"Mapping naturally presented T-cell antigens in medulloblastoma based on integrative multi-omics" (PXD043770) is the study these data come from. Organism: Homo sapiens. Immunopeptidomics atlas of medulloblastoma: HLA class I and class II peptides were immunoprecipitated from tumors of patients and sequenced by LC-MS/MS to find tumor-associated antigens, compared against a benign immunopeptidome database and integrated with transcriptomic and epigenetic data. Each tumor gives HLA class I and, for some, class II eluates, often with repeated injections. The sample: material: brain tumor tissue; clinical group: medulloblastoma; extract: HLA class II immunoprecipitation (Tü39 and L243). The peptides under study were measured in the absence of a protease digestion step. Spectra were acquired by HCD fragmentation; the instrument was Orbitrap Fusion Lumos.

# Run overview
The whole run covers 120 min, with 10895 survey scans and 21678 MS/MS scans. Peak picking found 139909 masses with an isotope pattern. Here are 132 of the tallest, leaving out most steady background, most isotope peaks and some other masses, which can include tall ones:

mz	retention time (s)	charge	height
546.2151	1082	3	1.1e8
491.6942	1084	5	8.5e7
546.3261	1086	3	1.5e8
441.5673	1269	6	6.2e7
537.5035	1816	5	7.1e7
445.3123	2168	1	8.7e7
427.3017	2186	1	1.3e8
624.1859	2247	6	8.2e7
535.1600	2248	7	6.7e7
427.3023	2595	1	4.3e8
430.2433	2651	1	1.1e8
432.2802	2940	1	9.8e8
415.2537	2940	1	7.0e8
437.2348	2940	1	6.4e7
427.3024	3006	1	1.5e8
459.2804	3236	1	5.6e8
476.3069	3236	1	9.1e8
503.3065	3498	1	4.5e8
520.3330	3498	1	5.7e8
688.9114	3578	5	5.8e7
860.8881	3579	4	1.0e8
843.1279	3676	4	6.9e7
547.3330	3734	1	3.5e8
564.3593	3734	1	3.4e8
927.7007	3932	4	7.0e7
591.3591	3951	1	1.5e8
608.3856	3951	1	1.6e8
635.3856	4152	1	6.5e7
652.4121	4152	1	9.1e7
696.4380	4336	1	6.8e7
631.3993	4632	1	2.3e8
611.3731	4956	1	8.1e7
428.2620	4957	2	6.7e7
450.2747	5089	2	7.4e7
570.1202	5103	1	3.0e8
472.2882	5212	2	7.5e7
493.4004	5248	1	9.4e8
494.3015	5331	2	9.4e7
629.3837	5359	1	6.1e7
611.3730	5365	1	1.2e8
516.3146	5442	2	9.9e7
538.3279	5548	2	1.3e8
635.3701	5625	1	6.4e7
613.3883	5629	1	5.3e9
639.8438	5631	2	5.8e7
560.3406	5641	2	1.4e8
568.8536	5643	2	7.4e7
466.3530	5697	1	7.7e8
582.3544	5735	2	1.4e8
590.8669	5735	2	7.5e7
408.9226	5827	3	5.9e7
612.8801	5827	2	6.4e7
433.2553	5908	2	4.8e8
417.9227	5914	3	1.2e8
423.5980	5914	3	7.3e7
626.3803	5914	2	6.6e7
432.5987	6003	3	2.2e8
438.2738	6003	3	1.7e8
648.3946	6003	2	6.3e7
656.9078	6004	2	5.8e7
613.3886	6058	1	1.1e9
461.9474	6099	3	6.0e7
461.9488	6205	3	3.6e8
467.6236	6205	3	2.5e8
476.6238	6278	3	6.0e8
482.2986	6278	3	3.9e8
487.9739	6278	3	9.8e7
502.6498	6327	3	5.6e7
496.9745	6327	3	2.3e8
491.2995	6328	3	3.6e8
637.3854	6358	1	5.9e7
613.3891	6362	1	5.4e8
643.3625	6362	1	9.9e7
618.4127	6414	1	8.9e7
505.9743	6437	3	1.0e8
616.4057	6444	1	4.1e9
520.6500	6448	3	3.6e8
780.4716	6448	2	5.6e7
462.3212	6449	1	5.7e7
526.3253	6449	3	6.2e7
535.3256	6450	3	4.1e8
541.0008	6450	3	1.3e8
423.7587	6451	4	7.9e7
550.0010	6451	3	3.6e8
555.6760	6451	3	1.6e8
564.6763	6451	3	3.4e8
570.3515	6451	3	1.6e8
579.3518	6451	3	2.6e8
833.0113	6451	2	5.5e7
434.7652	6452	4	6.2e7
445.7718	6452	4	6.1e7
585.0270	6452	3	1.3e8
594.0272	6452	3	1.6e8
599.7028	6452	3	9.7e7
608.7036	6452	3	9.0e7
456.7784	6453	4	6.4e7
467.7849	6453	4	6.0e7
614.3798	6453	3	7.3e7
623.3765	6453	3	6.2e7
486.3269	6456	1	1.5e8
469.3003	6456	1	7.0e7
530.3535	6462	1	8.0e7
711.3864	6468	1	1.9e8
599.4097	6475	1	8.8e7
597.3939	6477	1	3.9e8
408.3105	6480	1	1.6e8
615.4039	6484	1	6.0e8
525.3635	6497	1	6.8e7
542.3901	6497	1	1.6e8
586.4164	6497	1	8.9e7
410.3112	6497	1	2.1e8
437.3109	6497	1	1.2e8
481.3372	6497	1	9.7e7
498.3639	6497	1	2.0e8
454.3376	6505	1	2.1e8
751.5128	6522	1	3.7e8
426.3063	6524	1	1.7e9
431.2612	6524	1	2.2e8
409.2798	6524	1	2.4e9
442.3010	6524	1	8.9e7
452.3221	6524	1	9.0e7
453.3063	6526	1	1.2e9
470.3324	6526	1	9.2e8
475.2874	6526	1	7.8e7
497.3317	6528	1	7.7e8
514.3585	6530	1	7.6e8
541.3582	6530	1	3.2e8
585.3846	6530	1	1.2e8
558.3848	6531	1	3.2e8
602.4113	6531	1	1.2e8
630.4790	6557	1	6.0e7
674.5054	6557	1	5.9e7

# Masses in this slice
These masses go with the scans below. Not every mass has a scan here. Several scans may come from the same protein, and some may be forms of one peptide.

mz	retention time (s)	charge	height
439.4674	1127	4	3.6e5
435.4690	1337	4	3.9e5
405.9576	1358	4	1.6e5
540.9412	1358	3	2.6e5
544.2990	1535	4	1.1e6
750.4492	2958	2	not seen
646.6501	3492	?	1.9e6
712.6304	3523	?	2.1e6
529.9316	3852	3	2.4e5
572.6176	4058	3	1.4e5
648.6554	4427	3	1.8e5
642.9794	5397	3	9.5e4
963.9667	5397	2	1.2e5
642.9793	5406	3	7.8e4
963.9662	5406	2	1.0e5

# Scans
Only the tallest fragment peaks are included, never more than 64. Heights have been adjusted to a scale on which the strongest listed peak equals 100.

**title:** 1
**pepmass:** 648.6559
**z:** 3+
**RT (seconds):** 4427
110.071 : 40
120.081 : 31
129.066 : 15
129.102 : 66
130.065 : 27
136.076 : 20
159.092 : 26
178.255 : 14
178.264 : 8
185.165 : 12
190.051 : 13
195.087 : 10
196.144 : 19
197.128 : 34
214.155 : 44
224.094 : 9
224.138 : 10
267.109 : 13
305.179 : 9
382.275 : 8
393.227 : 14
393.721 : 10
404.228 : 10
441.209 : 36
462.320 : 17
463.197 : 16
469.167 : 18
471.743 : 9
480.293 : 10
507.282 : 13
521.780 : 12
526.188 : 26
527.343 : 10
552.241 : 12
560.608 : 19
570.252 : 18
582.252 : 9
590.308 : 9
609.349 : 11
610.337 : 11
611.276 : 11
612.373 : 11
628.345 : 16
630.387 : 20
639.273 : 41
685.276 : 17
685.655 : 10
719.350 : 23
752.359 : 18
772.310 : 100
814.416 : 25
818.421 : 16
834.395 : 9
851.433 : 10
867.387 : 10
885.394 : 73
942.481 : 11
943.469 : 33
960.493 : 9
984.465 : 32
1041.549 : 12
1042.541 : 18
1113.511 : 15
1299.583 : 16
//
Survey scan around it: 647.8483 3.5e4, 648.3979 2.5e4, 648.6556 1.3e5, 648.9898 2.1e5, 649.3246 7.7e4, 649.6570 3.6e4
Fragment assignments:
441.209  y4
570.252  y5
685.276  y6
772.310  y7
885.394  y8
984.465  y9
1113.511  y10
1299.583  y11
960.493  b8
552.241  y5-H2O
867.387  y8-H2O
224.138  b2-H2O
480.293  b5-H2O
628.345  b6-NH3
814.416  b7-NH3
942.481  b8-H2O
943.469  b8-NH3
471.743  b8-H2O++
1041.549  b9-H2O
1042.541  b9-NH3
214.155  a2
129.066  int(GA)
195.087  int(HG)
267.109  int(EH)
404.228  int(GAKF)
463.197  int(FWE)
469.167  int(SDEH)
110.071  immonium H
120.081  immonium F
159.092  immonium W
Interpretation: QIGAKFWEVISDEHGID - 99%
Protein: Tubulin beta-2B chain (TUBB2B, Q9BVA1) (or a close relative)

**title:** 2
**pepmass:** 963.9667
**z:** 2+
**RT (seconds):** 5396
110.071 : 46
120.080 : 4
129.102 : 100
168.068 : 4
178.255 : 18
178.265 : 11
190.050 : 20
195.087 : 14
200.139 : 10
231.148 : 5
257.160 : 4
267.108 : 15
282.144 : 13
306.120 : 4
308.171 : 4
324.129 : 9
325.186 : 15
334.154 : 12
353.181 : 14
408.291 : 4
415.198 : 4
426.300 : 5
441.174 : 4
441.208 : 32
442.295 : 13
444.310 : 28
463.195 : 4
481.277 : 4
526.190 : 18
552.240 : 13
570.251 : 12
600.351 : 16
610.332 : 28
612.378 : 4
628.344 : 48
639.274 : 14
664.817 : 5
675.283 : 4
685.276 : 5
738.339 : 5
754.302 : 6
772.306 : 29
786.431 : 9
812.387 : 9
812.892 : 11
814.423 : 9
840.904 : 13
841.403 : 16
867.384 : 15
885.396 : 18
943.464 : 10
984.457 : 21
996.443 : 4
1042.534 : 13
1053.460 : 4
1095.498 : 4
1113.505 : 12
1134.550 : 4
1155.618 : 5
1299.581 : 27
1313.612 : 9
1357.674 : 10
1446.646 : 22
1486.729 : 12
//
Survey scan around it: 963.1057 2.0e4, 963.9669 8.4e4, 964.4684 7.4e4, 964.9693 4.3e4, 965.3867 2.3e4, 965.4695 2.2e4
Compared with scan 1, this peptide measures about 17.03 Da lighter. Shared peaks include that scan's y4, y5, y6, y7, y8, y9, y10 and y11. Moved by the same mass: that scan's b8 to 943.464.
Fragment assignments:
441.208  y4
570.251  y5
685.276  y6
772.306  y7
885.396  y8
984.457  y9
1113.505  y10
1299.581  y11
1446.646  y12
282.144  b3
353.181  b4
481.277  b5
628.344  b6
814.423  b7
943.464  b8
1042.534  b9
1155.618  b10
1357.674  b12
1486.729  b13
812.387  b14++
840.904  b15++
552.240  y5-H2O
754.302  y7-H2O
867.384  y8-H2O
1095.498  y10-H2O
610.332  b6-H2O
325.186  a4
600.351  a6
786.431  a7
195.087  int(HG)
200.139  int(AK)
257.160  int(GAK)
267.108  int(EH)
306.120  int(EHG-H2O)
308.171  int(HGI)
324.129  int(EHG)
334.154  int(FW)
415.198  int(WEV)
463.195  int(FWE)
110.071  immonium H
120.080  immonium F
812.892  b14++ M+1
841.403  b15++ M+1
Interpretation: (pyro)-QIGAKFWEVISDEHGID - 99%
Protein: Tubulin beta-2B chain (TUBB2B, Q9BVA1) (or a close relative)

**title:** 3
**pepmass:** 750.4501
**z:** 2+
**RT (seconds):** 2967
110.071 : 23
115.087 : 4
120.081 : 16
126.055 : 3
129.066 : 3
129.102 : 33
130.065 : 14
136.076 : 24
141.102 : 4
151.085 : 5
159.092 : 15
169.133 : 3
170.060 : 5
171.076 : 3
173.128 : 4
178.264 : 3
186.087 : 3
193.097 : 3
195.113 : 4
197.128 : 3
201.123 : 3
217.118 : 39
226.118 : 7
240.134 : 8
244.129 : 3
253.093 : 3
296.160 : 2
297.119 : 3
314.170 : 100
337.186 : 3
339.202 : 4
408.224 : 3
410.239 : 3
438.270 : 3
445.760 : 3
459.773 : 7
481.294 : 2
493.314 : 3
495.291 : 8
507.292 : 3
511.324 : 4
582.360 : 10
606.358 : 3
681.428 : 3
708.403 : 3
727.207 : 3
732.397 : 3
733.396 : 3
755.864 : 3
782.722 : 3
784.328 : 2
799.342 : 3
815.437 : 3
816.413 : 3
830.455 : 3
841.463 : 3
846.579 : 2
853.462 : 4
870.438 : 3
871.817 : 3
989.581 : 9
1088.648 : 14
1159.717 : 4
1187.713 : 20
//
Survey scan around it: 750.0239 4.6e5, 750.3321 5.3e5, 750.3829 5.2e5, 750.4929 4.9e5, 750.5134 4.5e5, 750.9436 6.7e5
Fragment assignments:
197.128  b2
511.324  b5
582.360  b6
459.773  b10++
989.581  b11
495.291  b11++
1088.648  b12
1187.713  b13
493.314  b5-H2O
169.133  a2
1159.717  a13
Interpretation: VPSKVAPAPAAVVPPT-(amid) - 90%
Protein: Dihydrolipoyllysine-residue acetyltransferase component of pyruvate dehydrogenase complex, mitochondrial (DLAT, P10515)

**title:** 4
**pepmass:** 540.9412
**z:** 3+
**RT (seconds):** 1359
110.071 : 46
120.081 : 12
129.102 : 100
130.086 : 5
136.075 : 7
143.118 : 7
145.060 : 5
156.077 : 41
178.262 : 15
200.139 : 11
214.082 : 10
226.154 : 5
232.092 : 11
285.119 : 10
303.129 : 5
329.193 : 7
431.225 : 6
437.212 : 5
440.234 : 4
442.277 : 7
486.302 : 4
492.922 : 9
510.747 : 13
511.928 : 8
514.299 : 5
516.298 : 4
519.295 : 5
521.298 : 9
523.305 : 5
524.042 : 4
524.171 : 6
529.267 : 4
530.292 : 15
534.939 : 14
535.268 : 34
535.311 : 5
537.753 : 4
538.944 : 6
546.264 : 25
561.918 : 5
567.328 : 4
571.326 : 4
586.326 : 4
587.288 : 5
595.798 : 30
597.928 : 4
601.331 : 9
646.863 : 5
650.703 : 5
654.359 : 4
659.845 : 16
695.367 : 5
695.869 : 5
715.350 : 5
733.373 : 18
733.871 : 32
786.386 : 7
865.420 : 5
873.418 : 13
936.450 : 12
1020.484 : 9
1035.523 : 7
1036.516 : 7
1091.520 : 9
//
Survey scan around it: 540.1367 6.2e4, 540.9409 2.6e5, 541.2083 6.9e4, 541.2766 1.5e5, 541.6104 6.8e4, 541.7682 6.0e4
Fragment assignments:
156.077  y1
715.350  y6
786.386  y7
873.418  y8
437.212  y8++
1020.484  y9
510.747  y9++
1091.520  y10
546.264  y10++
595.798  y11++
659.845  y12++
695.367  y13++
492.922  y14+++
511.928  y15+++
145.060  b2
232.092  b3
303.129  b4
431.225  b5
530.292  b6
601.331  b7
733.373  b15++
537.753  y10-NH3++
587.288  y11-NH3++
214.082  b3-H2O
285.119  b4-H2O
534.939  prec-H2O+++
535.268  prec-NH3+++
200.139  int(AK)
329.193  int(ATR)
110.071  immonium H
120.081  immonium F
695.869  y13++ M+1
Interpretation: SGSAKVAFSATRSTNH - 99%
Protein: Cerebellin-2 (CBLN2, Q8IUK8)

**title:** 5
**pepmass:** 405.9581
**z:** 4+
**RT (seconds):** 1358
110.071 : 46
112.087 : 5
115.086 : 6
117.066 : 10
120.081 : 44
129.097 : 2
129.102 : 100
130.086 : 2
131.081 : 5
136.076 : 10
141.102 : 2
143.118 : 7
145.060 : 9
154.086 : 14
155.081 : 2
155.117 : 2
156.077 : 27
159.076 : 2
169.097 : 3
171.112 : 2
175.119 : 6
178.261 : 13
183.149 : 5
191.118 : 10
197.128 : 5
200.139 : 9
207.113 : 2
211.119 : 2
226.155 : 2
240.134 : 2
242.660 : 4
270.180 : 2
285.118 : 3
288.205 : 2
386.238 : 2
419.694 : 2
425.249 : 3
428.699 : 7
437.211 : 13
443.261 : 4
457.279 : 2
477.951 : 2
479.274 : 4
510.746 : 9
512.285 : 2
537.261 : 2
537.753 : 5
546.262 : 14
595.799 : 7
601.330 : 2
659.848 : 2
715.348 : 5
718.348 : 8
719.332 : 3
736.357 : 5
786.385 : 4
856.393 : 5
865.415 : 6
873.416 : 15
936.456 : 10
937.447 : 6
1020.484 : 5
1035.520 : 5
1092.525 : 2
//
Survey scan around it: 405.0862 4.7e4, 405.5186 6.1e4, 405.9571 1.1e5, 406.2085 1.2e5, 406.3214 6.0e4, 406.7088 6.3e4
The same neutral mass as scan 4, at another charge and at about the same time. The peaks in common include that scan's y7, y8, y8++, y9, y9++, y10++, y11++ and y12++.
Fragment assignments:
156.077  y1
715.348  y6
786.385  y7
873.416  y8
437.211  y8++
1020.484  y9
510.746  y9++
546.262  y10++
595.799  y11++
659.848  y12++
145.060  b2
601.330  b7
856.393  y8-NH3
428.699  y8-NH3++
537.261  y10-H2O++
537.753  y10-NH3++
285.118  b4-H2O
207.113  b5-H2O++
512.285  b6-H2O
117.066  a2
131.081  int(SA-CO)
143.118  int(VA-CO)
159.076  int(SA)
171.112  int(VA)
200.139  int(AK)
386.238  int(SAKV)
110.071  immonium H
112.087  immonium R-NH3
120.081  immonium F
Interpretation: SGSAKVAFSATRSTNH - 99%
Protein: Cerebellin-2 (CBLN2, Q8IUK8)

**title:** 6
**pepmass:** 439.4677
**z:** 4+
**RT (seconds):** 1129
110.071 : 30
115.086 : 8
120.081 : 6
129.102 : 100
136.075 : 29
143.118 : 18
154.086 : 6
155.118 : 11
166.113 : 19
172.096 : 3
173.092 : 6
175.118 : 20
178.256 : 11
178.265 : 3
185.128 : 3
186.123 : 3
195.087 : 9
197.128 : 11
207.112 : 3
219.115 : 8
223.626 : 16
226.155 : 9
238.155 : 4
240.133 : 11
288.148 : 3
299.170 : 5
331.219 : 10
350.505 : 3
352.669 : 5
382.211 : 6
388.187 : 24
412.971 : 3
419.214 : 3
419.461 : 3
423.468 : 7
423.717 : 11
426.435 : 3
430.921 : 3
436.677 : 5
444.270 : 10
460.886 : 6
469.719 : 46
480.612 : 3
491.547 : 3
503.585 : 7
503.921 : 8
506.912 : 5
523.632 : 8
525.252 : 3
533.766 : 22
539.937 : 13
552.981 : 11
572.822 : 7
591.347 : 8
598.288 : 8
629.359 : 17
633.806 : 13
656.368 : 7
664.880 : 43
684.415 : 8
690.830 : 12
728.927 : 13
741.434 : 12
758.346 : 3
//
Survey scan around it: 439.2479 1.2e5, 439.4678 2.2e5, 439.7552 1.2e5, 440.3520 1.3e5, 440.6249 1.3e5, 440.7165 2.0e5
Fragment assignments:
175.118  y1
331.219  y2
166.113  y2++
223.626  y3++
288.148  y4++
352.669  y5++
388.187  y6++
469.719  y7++
533.766  y8++
598.288  y9++
633.806  y10++
690.830  y11++
460.886  y11+++
503.585  y12+++
758.346  y6-NH3
525.252  y8-NH3++
219.115  a2
423.468  prec-CH4SO++++
136.075  immonium Y
423.717  prec-CH4SO++++ M+1
503.921  y12+++ M+1
Interpretation: M(ox)VKNAEKYAEEDRR - 99%
Protein: Stress-70 protein, mitochondrial (HSPA9, P38646)

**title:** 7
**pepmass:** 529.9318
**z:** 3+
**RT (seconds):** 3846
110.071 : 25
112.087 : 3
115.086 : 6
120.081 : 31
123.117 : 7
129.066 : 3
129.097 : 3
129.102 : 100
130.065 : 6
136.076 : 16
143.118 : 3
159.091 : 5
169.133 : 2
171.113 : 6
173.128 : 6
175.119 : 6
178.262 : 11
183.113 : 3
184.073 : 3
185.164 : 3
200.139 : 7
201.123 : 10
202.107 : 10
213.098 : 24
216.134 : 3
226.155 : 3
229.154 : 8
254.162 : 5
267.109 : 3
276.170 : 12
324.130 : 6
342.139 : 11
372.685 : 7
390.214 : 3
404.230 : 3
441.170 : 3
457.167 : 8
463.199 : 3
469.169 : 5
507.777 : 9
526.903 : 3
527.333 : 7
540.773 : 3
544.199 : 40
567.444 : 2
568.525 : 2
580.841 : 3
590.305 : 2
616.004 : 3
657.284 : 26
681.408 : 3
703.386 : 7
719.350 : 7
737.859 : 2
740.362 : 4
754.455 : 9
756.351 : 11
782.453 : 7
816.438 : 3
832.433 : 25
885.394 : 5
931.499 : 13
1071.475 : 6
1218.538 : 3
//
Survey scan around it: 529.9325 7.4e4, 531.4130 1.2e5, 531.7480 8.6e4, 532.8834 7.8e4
Fragment assignments:
213.098  y2
342.139  y3
457.167  y4
544.199  y5
657.284  y6
756.351  y7
885.394  y8
1071.475  y9
1218.538  y10
737.859  y13++
171.113  b2
703.386  b6
832.433  b7
931.499  b8
324.130  y3-H2O
143.118  a2
129.066  int(GA)
173.128  int(IS-CO)
183.113  int(IS-H2O)
200.139  int(AK)
201.123  int(IS)
267.109  int(EH)
276.170  int(KF)
404.230  int(GAKF)
463.199  int(FWE)
469.169  int(SDEH)
110.071  immonium H
120.081  immonium F
159.091  immonium W
Interpretation: IGAKFWEVISDEHG - 99%
Protein: Tubulin beta-2B chain (TUBB2B, Q9BVA1) (or a close relative)

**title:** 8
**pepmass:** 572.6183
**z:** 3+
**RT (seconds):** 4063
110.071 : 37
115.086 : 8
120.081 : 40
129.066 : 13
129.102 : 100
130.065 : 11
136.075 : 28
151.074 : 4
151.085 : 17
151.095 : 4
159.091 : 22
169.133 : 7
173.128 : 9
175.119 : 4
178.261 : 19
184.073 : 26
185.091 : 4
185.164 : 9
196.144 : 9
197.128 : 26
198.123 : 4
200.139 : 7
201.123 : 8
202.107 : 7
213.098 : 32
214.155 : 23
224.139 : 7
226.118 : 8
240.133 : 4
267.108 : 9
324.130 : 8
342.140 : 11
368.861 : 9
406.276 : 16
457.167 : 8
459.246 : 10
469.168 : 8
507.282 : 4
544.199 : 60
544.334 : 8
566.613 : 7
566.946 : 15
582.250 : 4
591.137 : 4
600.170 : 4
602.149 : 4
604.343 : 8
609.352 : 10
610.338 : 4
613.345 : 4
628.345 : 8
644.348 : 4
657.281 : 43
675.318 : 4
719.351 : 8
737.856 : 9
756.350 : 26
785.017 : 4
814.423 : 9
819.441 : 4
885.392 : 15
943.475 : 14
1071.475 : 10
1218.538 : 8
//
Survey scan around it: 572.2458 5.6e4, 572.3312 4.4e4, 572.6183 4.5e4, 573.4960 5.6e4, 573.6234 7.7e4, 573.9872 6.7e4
Compared with scan 7, this peptide measures about 128.06 Da heavier. Shared peaks include scan 7's y4, y5, y6, y7, y8, y9, y10 and y13++.
Fragment assignments:
213.098  y2
342.140  y3
457.167  y4
544.199  y5
657.281  y6
756.350  y7
885.392  y8
1071.475  y9
1218.538  y10
737.856  y13++
324.130  y3-H2O
224.139  b2-H2O
628.345  b6-NH3
814.423  b7-NH3
214.155  a2
566.613  prec-H2O+++
566.946  prec-NH3+++
129.066  int(GA)
173.128  int(IS-CO)
200.139  int(AK)
201.123  int(IS)
267.108  int(EH)
469.168  int(SDEH)
110.071  immonium H
120.081  immonium F
159.091  immonium W
Interpretation: QIGAKFWEVISDEHG - 99%
Protein: Tubulin beta-2B chain (TUBB2B, Q9BVA1) (or a close relative)

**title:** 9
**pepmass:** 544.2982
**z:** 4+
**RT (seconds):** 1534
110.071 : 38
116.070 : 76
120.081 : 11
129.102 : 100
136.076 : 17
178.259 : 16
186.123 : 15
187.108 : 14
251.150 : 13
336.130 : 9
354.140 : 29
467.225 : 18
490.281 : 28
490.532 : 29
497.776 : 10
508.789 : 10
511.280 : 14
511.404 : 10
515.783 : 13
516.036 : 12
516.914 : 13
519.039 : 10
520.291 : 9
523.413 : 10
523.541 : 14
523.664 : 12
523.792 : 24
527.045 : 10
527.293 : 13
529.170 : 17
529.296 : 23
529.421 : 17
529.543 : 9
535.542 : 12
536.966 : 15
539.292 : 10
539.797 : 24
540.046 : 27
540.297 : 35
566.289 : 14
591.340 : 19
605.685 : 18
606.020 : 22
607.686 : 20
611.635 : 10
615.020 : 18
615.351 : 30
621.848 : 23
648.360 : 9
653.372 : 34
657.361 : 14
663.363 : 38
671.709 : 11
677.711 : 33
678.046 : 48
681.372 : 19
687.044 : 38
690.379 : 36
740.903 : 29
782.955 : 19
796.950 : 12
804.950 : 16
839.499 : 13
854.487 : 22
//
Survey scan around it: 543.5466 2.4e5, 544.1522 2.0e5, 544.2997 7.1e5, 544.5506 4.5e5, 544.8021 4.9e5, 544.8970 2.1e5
Fragment assignments:
116.070  y1
187.108  y2
621.848  y11++
690.379  y12++
740.903  y13++
804.950  y14++
536.966  y14+++
854.487  y15++
607.686  y16+++
653.372  y17+++
490.281  y17++++
519.039  y18++++
354.140  b3
467.225  b4
566.289  b5
663.363  b17+++
687.044  b18+++
681.372  y12-H2O++
336.130  b3-H2O
539.797  prec-H2O++++
540.046  prec-NH3++++
110.071  immonium H
490.532  y17++++ M+1
540.297  prec-NH3++++ M+1
Interpretation: TDHLVKTHTRVSVQRTQAP - 99%
Protein: Small ribosomal subunit protein uS5 (RPS2, P15880)

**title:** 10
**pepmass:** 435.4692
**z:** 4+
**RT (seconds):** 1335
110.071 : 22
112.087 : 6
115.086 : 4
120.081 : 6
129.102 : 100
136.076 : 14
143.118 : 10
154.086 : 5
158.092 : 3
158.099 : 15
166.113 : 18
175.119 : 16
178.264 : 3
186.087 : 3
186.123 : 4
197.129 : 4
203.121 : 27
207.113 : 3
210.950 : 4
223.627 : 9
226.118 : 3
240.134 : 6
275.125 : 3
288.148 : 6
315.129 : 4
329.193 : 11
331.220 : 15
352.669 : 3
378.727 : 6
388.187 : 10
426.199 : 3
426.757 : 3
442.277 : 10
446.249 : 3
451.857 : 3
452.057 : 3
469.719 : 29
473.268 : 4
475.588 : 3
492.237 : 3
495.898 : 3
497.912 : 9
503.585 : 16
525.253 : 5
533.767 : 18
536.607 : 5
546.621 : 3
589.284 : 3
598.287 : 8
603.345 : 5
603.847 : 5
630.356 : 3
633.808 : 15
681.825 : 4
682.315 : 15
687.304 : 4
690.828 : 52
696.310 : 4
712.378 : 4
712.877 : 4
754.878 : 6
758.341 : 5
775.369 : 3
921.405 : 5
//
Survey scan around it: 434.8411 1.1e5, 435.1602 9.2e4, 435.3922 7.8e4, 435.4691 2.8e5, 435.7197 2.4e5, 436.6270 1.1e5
Against scan 6, this peptide measures about 15.99 Da lighter. The peaks in common include scan 6's y5++, y6++, y7++, y8++, y9++, y10++, y11++ and y12+++.
Fragment assignments:
175.119  y1
331.220  y2
166.113  y2++
446.249  y3
223.627  y3++
288.148  y4++
352.669  y5++
775.369  y6
388.187  y6++
469.719  y7++
533.767  y8++
598.287  y9++
633.808  y10++
690.828  y11++
754.878  y12++
503.585  y12+++
536.607  y13+++
158.092  y1-NH3
687.304  y5-NH3
758.341  y6-NH3
921.405  y7-NH3
525.253  y8-NH3++
589.284  y9-H2O++
681.825  y11-H2O++
682.315  y11-NH3++
696.310  b12-NH3++
203.121  a2
186.087  int(NA)
315.129  int(NAE)
112.087  immonium R-NH3
136.076  immonium Y
Interpretation: MVKNAEKYAEEDRR - 99%
Protein: Stress-70 protein, mitochondrial (HSPA9, P38646)

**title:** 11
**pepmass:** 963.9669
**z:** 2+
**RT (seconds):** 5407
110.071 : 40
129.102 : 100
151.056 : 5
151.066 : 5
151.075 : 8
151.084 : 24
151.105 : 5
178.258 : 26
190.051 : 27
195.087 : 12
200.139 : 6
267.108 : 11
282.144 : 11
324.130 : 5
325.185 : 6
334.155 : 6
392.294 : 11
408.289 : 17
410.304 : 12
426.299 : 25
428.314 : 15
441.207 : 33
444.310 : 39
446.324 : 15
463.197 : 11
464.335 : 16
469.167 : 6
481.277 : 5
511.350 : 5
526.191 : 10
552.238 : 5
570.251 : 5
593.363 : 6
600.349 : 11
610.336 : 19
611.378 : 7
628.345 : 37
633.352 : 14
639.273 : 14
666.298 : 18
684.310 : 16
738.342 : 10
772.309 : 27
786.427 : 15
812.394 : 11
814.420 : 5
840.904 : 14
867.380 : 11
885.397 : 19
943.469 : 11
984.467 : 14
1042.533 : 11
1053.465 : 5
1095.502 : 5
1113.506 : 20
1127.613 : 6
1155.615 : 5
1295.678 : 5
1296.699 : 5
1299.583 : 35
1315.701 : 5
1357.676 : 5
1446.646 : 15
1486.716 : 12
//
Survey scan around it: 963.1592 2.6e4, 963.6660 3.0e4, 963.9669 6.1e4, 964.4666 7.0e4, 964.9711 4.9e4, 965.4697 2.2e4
The same precursor as scan 2 and at about the same time. Shared peaks include that scan's y4, y5, y7, y8, y9, y10, y11 and y12.
Fragment assignments:
441.207  y4
570.251  y5
772.309  y7
885.397  y8
984.467  y9
1113.506  y10
1299.583  y11
1446.646  y12
282.144  b3
481.277  b5
628.345  b6
814.420  b7
943.469  b8
1042.533  b9
1155.615  b10
1357.676  b12
1486.716  b13
812.394  b14++
840.904  b15++
552.238  y5-H2O
867.380  y8-H2O
1095.502  y10-H2O
610.336  b6-H2O
600.349  a6
786.427  a7
324.130  int(EHG)
463.197  int(FWE)
469.167  int(SDEH)
110.071  immonium H
Interpretation: (pyro)-QIGAKFWEVISDEHGID - 99%
Protein: Tubulin beta-2B chain (TUBB2B, Q9BVA1) (or a close relative)

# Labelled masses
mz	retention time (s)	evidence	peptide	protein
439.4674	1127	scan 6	M(ox)VKNAEKYAEEDRR	HSPA9
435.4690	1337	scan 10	MVKNAEKYAEEDRR	HSPA9
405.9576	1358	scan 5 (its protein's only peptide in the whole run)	SGSAKVAFSATRSTNH	CBLN2 (rests on one peptide)
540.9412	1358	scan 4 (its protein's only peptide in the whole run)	SGSAKVAFSATRSTNH	CBLN2 (rests on one peptide)
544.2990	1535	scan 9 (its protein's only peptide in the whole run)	TDHLVKTHTRVSVQRTQAP	RPS2 (rests on one peptide)
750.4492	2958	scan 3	VPSKVAPAPAAVVPPT-(amid)	DLAT
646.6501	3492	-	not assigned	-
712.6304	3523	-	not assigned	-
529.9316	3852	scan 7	IGAKFWEVISDEHG	TUBB2B (or a close relative)
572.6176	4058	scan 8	QIGAKFWEVISDEHG	TUBB2B (or a close relative)
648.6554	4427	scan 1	QIGAKFWEVISDEHGID	TUBB2B (or a close relative)
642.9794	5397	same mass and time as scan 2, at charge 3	(pyro)-QIGAKFWEVISDEHGID	TUBB2B (or a close relative)
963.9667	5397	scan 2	(pyro)-QIGAKFWEVISDEHGID	TUBB2B (or a close relative)
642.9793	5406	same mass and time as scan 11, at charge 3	(pyro)-QIGAKFWEVISDEHGID	TUBB2B (or a close relative)
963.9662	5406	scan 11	(pyro)-QIGAKFWEVISDEHGID	TUBB2B (or a close relative)

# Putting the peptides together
- Scans 1, 2, 7, 8 and 11: 3 peptides of Tubulin beta-2B chain (TUBB2B, Q9BVA1). These scans cover residues 15-31 of its 445 residues. Each could also come from a close relative.